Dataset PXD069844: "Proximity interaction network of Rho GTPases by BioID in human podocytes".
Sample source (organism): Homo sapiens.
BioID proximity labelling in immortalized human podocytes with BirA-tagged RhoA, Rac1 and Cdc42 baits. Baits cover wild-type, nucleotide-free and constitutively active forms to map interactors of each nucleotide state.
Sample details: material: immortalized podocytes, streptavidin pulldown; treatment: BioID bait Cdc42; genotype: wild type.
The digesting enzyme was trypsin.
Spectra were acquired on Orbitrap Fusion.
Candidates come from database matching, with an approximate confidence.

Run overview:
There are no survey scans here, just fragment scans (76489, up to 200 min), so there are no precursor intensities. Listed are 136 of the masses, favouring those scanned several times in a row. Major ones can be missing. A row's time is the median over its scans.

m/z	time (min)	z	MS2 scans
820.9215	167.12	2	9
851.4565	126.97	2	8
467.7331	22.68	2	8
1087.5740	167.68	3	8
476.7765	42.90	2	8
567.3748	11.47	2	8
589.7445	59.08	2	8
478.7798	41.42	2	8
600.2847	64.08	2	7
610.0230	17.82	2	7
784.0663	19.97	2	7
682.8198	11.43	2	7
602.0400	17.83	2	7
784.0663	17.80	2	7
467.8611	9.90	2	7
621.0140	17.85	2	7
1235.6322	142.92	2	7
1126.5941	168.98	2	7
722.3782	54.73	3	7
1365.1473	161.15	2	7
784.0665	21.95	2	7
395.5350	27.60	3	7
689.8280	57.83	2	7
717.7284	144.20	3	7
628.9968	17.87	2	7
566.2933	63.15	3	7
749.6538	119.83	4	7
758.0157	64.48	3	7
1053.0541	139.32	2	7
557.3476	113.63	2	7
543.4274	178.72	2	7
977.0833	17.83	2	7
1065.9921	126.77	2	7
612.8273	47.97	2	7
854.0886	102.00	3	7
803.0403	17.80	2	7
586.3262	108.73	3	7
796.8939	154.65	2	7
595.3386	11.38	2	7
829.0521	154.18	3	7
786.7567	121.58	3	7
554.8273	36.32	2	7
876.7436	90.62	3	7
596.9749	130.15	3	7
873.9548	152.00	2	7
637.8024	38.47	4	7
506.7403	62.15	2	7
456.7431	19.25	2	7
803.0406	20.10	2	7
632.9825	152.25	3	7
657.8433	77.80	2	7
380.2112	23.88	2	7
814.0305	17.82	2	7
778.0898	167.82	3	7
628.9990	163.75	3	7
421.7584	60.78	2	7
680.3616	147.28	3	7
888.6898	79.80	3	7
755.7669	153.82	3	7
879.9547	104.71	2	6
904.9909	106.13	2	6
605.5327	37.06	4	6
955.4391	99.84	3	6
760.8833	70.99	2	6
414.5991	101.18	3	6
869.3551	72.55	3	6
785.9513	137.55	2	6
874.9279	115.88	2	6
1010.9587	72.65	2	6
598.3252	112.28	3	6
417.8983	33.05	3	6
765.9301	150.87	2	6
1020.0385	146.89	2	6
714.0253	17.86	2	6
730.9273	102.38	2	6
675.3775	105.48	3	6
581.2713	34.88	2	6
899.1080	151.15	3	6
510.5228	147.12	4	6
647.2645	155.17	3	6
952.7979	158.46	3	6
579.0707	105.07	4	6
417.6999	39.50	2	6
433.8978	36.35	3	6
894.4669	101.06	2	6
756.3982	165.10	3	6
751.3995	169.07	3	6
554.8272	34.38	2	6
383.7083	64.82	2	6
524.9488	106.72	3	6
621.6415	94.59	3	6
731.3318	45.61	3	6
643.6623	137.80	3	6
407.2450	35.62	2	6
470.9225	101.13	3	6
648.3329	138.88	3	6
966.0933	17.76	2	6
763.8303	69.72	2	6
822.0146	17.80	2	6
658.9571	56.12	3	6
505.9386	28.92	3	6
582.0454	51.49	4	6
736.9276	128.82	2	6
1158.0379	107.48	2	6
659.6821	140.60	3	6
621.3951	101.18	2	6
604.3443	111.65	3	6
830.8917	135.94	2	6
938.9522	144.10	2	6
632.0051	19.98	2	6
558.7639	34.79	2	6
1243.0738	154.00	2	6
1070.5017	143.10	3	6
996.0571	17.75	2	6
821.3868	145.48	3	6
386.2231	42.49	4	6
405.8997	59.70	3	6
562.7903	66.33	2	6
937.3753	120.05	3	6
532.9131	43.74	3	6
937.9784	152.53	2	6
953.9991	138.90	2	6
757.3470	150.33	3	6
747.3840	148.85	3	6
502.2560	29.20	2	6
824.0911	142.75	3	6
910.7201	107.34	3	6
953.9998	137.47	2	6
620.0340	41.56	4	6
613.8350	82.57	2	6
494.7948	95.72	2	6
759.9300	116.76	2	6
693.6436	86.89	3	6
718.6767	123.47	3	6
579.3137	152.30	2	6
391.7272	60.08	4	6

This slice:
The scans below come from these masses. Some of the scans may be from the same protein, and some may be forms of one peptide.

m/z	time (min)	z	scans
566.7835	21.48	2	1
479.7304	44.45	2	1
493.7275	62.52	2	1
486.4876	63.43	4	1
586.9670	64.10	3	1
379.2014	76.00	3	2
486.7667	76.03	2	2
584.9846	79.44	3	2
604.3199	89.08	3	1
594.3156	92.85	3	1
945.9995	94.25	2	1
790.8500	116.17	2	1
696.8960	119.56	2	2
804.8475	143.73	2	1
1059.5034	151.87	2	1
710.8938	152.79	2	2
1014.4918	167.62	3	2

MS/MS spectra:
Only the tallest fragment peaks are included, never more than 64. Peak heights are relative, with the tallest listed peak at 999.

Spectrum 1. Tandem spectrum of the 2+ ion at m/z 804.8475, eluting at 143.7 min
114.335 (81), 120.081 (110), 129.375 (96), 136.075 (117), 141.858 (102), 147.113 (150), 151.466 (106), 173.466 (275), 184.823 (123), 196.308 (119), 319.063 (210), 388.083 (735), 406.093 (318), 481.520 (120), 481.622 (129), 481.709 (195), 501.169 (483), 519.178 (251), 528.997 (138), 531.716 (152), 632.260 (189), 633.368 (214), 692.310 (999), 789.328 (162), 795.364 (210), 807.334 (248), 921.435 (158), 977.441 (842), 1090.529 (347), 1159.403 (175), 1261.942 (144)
Candidate sequences: {"[Formyl]-C[Carboxymethyl]ESLLGLDPATC[Carboxymethyl]SR": 0.40}
Assignments:
319.063  b2
388.083  b3-H2O
406.093  b3
501.169  b4-H2O
519.178  b4
632.260  b5
692.310  y6
789.328  y7-H2O
807.334  y7
977.441  y9
1090.529  y10

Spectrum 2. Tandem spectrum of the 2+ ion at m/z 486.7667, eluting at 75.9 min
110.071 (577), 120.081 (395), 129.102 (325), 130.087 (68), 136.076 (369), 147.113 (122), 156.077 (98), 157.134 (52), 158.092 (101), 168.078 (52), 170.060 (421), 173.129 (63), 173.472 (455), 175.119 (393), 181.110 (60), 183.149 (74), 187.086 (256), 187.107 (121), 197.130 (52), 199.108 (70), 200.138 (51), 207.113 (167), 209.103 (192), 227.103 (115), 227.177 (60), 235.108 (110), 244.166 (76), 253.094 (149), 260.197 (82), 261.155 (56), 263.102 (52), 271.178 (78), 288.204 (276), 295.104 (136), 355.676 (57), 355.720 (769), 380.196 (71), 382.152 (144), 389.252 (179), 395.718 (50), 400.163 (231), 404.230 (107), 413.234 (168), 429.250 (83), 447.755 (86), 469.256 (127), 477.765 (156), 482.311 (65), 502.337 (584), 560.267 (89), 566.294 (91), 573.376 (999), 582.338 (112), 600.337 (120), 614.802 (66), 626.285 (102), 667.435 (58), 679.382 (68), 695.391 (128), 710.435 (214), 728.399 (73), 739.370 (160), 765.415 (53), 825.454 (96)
Candidate sequences: {"FDHALTLR": 0.99}
Assignments:
110.071  immonium H
120.081  immonium F
158.092  y1-NH3
175.119  y1
181.110  int(HA-CO)
209.103  int(HA)
235.108  a2
253.094  int(DH)
263.102  b2
271.178  y2-NH3
288.204  y2
355.720  y6++
382.152  b3-H2O
389.252  y3
400.163  b3
404.230  y7-H2O++
413.234  y7++
477.765  precursor-H2O++
502.337  y4
573.376  y5
710.435  y6
825.454  y7

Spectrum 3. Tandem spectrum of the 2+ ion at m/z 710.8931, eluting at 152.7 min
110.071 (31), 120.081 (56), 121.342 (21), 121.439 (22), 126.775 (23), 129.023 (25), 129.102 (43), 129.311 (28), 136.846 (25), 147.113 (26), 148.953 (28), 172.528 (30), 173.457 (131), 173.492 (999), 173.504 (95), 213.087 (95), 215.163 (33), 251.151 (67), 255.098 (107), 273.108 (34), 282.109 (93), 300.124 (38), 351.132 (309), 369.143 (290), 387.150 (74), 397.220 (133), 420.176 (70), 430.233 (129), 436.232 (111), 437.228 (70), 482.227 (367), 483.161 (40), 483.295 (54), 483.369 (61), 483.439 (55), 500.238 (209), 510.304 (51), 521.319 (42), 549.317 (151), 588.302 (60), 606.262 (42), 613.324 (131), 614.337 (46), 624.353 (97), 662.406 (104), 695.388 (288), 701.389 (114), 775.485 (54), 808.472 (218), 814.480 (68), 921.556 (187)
Candidate sequences: {"[Formyl]-SPSSLLIANLHLQ": 0.90}
Assignments:
110.071  immonium H
213.087  b2
251.151  int(LH)
282.109  b3-H2O
300.124  b3
369.143  b4-H2O
387.150  b4
397.220  y3
436.232  int(ANLH)
482.227  b5-H2O
500.238  b5
510.304  y4
613.324  b6
624.353  y5
695.388  y6
808.472  y7
921.556  y8

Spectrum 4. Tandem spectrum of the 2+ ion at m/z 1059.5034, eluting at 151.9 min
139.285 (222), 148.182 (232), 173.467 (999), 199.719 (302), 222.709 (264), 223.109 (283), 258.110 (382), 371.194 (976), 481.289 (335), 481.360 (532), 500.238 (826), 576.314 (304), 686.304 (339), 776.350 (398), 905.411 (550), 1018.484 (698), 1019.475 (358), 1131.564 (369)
Candidate sequences: {"[Formyl]-TQLEWTEAILEDEQTQR": 0.85}
Assignments:
258.110  b2
371.194  b3
500.238  b4
686.304  b5
776.350  y6
905.411  y7
1018.484  y8
1131.564  y9

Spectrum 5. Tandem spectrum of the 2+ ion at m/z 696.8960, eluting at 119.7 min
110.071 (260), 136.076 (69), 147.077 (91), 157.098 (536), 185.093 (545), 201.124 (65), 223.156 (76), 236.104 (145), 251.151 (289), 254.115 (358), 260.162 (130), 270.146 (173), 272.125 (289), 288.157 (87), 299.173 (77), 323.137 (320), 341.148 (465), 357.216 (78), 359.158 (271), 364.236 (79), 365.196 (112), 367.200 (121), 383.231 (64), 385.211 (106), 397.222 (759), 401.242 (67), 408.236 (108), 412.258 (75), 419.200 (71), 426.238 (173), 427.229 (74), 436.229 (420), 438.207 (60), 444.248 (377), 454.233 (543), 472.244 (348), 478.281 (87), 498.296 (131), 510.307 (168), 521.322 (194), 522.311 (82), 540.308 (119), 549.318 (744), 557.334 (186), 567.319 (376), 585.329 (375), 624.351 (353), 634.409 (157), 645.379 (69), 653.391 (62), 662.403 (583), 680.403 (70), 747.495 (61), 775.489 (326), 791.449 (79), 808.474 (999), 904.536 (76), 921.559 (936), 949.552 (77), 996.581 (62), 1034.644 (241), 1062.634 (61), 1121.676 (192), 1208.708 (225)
Compared with scan 3, this peptide measures about 27.99 Da lighter. Recurring here: that scan's y3, y4, y5, y7 and y8. Moved by the same mass: that scan's b2 to 185.093, b3 to 272.125, b4 to 359.158, b5 to 472.244, b6 to 585.329.
Candidate sequences: {"SPSSLLIANLHLQ": 0.99}
Assignments:
110.071  immonium H
147.077  y1
157.098  a2
185.093  b2
201.124  int(SL)
223.156  int(LH-CO)
251.151  int(LH)
254.115  b3-H2O
260.162  y2
270.146  int(SSL-H2O)
272.125  b3
288.157  int(SSL)
299.173  int(IAN)
341.148  b4-H2O
359.158  b4
364.236  int(LHL)
365.196  int(NLH)
385.211  int(PSSL)
397.222  y3
401.242  int(SSLL)
412.258  int(LIAN)
444.248  a5
454.233  b5-H2O
472.244  b5
478.281  int(NLHL)
498.296  int(PSSLL)
510.307  y4
557.334  a6
567.319  b11++
585.329  b6
624.351  y5
653.391  y12++
680.403  b7-H2O
791.449  y7-NH3
808.474  y7
904.536  y8-NH3
921.559  y8
996.581  b10
1034.644  y9
1121.676  y10
1208.708  y11

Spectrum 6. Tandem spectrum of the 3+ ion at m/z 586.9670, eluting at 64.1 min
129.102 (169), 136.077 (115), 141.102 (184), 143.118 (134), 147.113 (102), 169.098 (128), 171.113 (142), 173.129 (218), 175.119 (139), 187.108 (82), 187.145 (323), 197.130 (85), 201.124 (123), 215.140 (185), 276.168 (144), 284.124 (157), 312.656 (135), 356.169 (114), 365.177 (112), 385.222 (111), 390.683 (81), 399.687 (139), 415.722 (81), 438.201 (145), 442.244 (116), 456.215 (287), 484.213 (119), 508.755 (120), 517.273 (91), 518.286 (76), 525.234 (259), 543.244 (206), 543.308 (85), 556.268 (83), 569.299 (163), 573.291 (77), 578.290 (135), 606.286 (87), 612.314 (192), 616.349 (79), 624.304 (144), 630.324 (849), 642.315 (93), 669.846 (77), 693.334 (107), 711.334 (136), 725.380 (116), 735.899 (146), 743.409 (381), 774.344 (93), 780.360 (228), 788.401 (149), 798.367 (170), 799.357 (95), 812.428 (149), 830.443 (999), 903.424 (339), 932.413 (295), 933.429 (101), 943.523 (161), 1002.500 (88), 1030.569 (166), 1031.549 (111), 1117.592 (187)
Candidate sequences: {"PADTASVSSLSLSTGHTK": 0.99}
Assignments:
129.102  y1-H2O
141.102  a2
147.113  y1
169.098  b2
173.129  int(SL-CO)
187.108  int(SV)
201.124  int(SL)
284.124  b3
385.222  y3
415.722  y8++
438.201  b5-H2O
442.244  y4
456.215  b5
525.234  b6-H2O
543.244  b6
612.314  y6-H2O
624.304  b7-H2O
630.324  y6
642.315  b7
711.334  b8-H2O
743.409  y7
798.367  b9-H2O
812.428  y8-H2O
830.443  y8
943.523  y9
1030.569  y10
1117.592  y11

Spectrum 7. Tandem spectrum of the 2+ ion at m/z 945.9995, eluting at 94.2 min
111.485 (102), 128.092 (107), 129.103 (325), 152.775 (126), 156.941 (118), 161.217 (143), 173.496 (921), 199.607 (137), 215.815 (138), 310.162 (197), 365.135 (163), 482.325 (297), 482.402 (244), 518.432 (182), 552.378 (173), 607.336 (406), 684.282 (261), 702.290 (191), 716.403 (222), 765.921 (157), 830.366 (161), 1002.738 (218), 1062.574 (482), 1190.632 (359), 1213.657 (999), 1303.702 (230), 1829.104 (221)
Candidate sequences: unidentified

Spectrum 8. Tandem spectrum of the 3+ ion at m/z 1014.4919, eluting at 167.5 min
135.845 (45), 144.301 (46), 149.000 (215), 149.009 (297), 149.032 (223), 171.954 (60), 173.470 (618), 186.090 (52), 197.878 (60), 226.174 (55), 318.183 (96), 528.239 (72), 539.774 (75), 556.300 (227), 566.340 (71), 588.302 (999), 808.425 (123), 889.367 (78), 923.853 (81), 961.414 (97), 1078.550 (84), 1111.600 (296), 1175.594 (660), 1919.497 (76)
Candidate sequences: {"GFIYLDVPISDDSC[Carboxymethyl]IAVPPLEGFVM[Oxidation]NR": 0.60}
Assignments:
318.183  b3
539.774  y9++
556.300  y10-CH4SO++
588.302  y10++
808.425  b7
1078.550  y9
1111.600  y10-CH4SO
1175.594  y10

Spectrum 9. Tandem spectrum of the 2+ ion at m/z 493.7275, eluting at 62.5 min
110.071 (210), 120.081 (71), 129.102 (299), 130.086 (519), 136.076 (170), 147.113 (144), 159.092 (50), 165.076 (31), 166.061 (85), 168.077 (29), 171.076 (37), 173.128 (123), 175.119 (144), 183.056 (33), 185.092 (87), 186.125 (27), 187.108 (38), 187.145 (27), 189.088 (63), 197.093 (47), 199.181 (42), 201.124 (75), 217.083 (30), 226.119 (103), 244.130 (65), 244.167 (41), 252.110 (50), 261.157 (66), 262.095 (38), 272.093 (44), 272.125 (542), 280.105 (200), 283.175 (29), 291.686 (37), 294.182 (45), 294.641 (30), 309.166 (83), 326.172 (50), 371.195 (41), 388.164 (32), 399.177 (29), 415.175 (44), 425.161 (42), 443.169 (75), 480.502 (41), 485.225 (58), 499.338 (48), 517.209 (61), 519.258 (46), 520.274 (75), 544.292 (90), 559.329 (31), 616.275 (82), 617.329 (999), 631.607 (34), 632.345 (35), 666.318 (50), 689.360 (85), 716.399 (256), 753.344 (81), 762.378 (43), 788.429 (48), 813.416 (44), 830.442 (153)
Candidate sequences: {"[Formyl]-HNYPWNK": 0.90}
Assignments:
110.071  immonium H
129.102  y1-H2O
130.086  y1-NH3
136.076  immonium Y
147.113  y1
159.092  immonium W
166.061  b1
244.130  y2-NH3
252.110  a2
261.157  y2
262.095  b2-H2O
280.105  b2
415.175  a3
425.161  b3-H2O
443.169  b3
544.292  y4

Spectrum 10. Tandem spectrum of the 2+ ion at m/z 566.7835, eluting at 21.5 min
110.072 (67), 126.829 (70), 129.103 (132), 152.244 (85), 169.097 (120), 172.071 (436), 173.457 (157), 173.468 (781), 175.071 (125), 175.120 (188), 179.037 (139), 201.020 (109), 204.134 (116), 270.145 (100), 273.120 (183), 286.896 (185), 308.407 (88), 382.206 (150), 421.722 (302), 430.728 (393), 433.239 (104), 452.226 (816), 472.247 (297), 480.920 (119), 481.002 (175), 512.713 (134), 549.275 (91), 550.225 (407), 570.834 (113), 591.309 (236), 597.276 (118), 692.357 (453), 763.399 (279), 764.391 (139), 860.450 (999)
Candidate sequences: {"GNTPATGTTQGK": 0.99}
Assignments:
129.103  y1-H2O
169.097  int(PA)
172.071  b2
204.134  y2
270.145  int(TPA)
273.120  b3
382.206  y8++
421.722  y9-H2O++
430.728  y9++
433.239  y4
472.247  y10-H2O++
591.309  y6
692.357  y7
763.399  y8
860.450  y9

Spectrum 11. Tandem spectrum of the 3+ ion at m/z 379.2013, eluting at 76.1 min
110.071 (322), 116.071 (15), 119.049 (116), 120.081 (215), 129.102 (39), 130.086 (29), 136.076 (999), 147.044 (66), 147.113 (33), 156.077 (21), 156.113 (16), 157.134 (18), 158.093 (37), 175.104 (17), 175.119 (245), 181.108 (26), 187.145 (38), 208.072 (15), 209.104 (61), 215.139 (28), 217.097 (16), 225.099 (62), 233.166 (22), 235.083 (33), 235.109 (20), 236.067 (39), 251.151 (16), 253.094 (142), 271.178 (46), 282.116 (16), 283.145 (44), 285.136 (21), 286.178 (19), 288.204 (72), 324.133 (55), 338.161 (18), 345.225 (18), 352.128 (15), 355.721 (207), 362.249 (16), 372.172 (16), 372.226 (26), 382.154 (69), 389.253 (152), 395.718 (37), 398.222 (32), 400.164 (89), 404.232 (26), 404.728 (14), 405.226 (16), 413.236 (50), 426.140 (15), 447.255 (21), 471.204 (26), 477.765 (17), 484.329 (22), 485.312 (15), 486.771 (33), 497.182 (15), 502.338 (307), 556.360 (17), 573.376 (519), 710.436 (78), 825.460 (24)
Compared with scan 2, the neutral mass is about 163.06 Da heavier. Recurring here: scan 2's y2, y3, y4, y5, y6, y6++, y7 and y7++.
Candidate sequences: {"YFDHALTLR": 0.99}
Assignments:
110.071  immonium H
120.081  immonium F
136.076  immonium Y
158.093  y1-NH3
175.119  y1
181.108  int(HA-CO)
187.145  int(LT-CO)
209.104  int(HA)
215.139  int(LT)
225.099  int(DH-CO)
253.094  int(DH)
271.178  y2-NH3
282.116  b4++
283.145  a2
286.178  int(ALT)
288.204  y2
324.133  int(DHA)
355.721  y6++
372.226  y3-NH3
389.253  y3
400.164  int(FDH)
404.232  y7-H2O++
413.236  y7++
471.204  int(FDHA)
477.765  y8-H2O++
484.329  y4-H2O
485.312  y4-NH3
486.771  y8++
502.338  y4
573.376  y5
710.436  y6
825.460  y7

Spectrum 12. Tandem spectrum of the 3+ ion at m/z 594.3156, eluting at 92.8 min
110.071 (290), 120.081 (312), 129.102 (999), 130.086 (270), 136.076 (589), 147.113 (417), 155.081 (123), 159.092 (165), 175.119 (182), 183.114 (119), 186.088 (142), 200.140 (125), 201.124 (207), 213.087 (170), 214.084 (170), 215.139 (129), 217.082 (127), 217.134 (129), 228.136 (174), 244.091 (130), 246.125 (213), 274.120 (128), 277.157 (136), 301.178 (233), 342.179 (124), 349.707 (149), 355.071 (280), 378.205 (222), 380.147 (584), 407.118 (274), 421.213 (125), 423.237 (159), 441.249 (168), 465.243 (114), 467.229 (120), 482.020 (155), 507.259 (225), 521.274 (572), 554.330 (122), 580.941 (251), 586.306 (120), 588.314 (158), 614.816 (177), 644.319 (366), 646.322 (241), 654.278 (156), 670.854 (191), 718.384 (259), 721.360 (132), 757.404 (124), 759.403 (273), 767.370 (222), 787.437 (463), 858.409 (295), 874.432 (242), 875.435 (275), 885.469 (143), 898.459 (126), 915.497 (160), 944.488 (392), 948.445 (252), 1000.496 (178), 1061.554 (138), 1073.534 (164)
Candidate sequences: {"[Formyl]-KGQVINLDQLHSSWK": 0.45, "K[Formyl]GQVINLDQLHSSWK": 0.40}
Too few site-determining ions to place the modification firmly.
Assignments (best match):
110.071  immonium H
129.102  a1
130.086  y1-NH3
147.113  y1
159.092  immonium W
342.179  b3
423.237  b4-H2O
441.249  b4
507.259  y4
554.330  b5
588.314  precursor-H2O+++
644.319  y5
670.854  y11++
757.404  y6
885.469  y7
1000.496  y8

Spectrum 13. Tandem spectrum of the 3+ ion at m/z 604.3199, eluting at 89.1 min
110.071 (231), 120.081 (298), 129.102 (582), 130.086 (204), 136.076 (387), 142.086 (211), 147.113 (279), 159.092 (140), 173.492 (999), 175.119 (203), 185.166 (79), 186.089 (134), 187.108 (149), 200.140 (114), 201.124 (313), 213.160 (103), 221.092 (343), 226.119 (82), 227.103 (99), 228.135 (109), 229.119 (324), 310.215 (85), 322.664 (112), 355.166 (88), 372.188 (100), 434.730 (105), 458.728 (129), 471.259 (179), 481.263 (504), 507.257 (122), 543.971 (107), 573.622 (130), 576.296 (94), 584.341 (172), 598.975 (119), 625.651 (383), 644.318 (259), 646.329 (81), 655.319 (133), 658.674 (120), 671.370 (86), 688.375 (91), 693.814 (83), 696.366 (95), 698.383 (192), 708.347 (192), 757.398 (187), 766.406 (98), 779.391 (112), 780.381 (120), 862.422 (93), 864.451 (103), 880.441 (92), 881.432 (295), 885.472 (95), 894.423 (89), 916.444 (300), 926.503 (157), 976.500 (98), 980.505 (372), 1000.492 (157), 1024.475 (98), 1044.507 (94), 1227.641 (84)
Candidate sequences: {"K[Carboxymethyl]GQVINLDQLHSSWK": 0.75}
Assignments:
110.071  immonium H
129.102  y1-H2O
130.086  y1-NH3
147.113  y1
159.092  immonium W
226.119  b2-H2O
227.103  b2-NH3
322.664  y5++
355.166  b3-NH3
372.188  b3
471.259  b4
507.257  y4
584.341  b5
644.318  y5
696.366  b12++
698.383  b6
757.398  y6
885.472  y7
926.503  b8
1000.492  y8

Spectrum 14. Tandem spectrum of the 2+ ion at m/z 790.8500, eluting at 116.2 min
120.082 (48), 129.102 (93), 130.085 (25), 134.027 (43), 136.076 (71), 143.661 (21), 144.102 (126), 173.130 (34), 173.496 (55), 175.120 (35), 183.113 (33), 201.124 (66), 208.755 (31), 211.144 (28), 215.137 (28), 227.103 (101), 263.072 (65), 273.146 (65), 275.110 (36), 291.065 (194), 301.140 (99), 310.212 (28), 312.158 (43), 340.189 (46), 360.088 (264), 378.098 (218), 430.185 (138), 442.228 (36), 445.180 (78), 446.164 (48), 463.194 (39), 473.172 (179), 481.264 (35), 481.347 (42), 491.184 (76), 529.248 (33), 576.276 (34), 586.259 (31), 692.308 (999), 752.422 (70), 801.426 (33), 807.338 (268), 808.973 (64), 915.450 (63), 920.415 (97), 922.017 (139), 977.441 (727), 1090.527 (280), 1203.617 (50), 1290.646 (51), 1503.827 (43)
Candidate sequences: {"C[Carboxymethyl]ESLLGLDPATC[Carboxymethyl]SR": 0.99}
Assignments:
134.027  a1
173.130  int(SL-CO)
175.120  y1
183.113  int(SL-H2O)
201.124  int(SL)
263.072  a2
291.065  b2
360.088  b3-H2O
378.098  b3
473.172  b4-H2O
491.184  b4
586.259  b5-H2O
692.308  y6
807.338  y7
920.415  y8
977.441  y9
1090.527  y10
1203.617  y11
1290.646  y12

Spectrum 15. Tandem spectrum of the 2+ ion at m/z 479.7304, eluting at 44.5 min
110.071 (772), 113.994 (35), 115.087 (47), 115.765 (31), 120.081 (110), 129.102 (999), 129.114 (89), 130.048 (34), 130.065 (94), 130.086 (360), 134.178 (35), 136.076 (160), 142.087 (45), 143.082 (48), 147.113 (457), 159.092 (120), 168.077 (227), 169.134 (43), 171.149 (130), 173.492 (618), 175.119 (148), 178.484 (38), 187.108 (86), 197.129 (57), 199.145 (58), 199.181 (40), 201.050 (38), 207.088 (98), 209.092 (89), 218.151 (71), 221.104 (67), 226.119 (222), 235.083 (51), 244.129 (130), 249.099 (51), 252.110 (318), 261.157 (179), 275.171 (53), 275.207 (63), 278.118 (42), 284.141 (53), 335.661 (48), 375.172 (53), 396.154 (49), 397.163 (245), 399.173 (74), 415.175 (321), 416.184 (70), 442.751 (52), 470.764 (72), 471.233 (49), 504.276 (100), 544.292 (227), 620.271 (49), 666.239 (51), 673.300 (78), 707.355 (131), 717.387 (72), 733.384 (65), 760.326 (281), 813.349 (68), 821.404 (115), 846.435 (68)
Compared with scan 9, the neutral mass is about 27.99 Da lighter. Shared peaks include scan 9's y1, y2 and y4. Shifted by that mass: that scan's b2 to 252.110, b3 to 415.175.
Candidate sequences: {"HNYPWNK": 0.99}
Assignments:
110.071  immonium H
129.102  y1-H2O
130.086  y1-NH3
136.076  immonium Y
147.113  y1
159.092  immonium W
235.083  b2-NH3
244.129  y2-NH3
252.110  b2
261.157  y2
284.141  int(PW)
397.163  b3-H2O
415.175  b3
544.292  y4
707.355  y5
821.404  y6

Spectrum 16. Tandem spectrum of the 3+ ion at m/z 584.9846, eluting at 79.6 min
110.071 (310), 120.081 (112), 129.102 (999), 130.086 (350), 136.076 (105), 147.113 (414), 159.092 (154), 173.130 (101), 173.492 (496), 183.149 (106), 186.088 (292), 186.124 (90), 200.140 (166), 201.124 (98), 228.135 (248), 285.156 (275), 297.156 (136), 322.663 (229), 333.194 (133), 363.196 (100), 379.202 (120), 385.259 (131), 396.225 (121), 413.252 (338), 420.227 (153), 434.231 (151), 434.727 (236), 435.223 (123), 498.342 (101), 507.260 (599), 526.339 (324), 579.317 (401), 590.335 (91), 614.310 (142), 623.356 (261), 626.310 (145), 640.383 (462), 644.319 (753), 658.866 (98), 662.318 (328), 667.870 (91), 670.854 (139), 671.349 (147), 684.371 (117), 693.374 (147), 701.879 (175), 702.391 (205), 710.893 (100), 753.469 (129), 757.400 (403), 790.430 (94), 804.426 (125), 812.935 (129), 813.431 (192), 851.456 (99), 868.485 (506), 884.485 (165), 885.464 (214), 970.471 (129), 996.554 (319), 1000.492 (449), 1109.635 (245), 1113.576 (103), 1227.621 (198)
Candidate sequences: {"KGQVINLDQLHSSWK": 0.99}
Assignments:
110.071  immonium H
129.102  y1-H2O
130.086  y1-NH3
147.113  y1
159.092  immonium W
186.088  int(GQ)
186.124  b2
200.140  int(QV-CO)
228.135  int(QV)
285.156  int(GQV)
297.156  b3-NH3
322.663  y5++
333.194  y2
379.202  y6++
385.259  a4
396.225  b4-NH3
413.252  b4
420.227  y3
434.231  y7-H2O++
434.727  y7-NH3++
498.342  a5
507.260  y4
526.339  b5
579.317  precursor-NH3+++
614.310  y10++
623.356  b6-NH3
626.310  y5-H2O
640.383  b6
644.319  y5
670.854  y11++
701.879  b13-H2O++
710.893  b13++
753.469  b7
757.400  y6
804.426  y14-NH3++
812.935  y14++
813.431  y14++ isotope
868.485  b8
885.464  y7
996.554  b9
1000.492  y8
1109.635  b10
1113.576  y9
1227.621  y10

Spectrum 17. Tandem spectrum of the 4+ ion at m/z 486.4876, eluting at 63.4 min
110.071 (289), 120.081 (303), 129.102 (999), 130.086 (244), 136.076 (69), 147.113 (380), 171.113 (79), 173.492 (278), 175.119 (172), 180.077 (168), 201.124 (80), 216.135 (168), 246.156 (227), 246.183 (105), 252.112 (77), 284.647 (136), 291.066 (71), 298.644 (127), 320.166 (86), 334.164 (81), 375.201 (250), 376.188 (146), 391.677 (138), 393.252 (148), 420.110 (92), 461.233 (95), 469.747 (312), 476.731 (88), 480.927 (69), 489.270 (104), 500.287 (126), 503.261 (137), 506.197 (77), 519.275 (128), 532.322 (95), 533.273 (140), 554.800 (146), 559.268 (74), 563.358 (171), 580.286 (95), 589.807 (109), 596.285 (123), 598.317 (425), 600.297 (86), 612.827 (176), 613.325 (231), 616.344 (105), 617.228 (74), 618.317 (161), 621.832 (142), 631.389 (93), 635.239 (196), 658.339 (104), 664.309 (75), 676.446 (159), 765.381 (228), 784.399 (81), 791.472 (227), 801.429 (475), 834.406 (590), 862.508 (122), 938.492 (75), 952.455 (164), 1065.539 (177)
Candidate sequences: {"SKC[Carboxymethyl]EELSGLHGQLQEAR": 0.99}
Assignments:
110.071  immonium H
175.119  y1
180.077  b3-H2O++
216.135  b2
246.156  y2
375.201  y3
420.110  int(C[Carboxymethyl]EE)
461.233  y8-NH3++
469.747  y8++
503.261  y4
506.197  b4
554.800  y10++
589.807  y11-NH3++
598.317  y11++
616.344  y5
617.228  b5-H2O
635.239  b5
664.309  b12++
784.399  y7-NH3
801.429  y7
938.492  y8
Another precursor seems to contribute: SKENHADLGIFVK, charge 3, m/z 486.60; its peaks: y1 147.113, y2 246.183, y3 393.252, y5 563.358, b5 596.285, y6 676.446, y7 791.472, y8 862.508, b9 952.455, b10 1065.539

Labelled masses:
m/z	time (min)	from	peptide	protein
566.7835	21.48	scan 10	GNTPATGTTQGK	RRBP1
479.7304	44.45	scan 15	HNYPWNK	FAM91A1
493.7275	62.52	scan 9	[Formyl]-HNYPWNK	FAM91A1
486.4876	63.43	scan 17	SKC[Carboxymethyl]EELSGLHGQLQEAR	RRBP1
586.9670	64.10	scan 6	PADTASVSSLSLSTGHTK	FAM91A1
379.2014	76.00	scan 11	YFDHALTLR	FAM91A1
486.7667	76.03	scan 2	FDHALTLR	FAM91A1
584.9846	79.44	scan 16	KGQVINLDQLHSSWK	FAM91A1
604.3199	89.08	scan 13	K[Carboxymethyl]GQVINLDQLHSSWK (uncertain)	FAM91A1, if the peptide is right
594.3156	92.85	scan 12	[Formyl]-KGQVINLDQLHSSWK (site uncertain)	FAM91A1
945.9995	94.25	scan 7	unassigned	-
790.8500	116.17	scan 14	C[Carboxymethyl]ESLLGLDPATC[Carboxymethyl]SR	FAM91A1
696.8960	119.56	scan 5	SPSSLLIANLHLQ	FAM91A1
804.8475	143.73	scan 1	[Formyl]-C[Carboxymethyl]ESLLGLDPATC[Carboxymethyl]SR (only a guess)	FAM91A1, if the peptide is right
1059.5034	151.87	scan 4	[Formyl]-TQLEWTEAILEDEQTQR	RRBP1
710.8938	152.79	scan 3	[Formyl]-SPSSLLIANLHLQ	FAM91A1
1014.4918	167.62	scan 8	GFIYLDVPISDDSC[Carboxymethyl]IAVPPLEGFVM[Oxidation]NR (uncertain)	FAM91A1, if the peptide is right

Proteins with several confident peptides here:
- Scans 2, 3, 5, 6, 9, 11, 12, 14, 15 and 16: 7 peptides of Protein FAM91A1 (FAM91A1, Q658Y4). These scans cover residues 11-17, 298-312, 359-376, 438-446, 479-492 and 826-838 of its 838 residues. Scans 1, 8 and 13 may belong here too.
- Scans 4, 10 and 17: 3 peptides of Ribosome-binding protein 1 (RRBP1, Q9P2E9). These scans cover residues 189-200, 931-947 and 1292-1308 of its 1410 residues.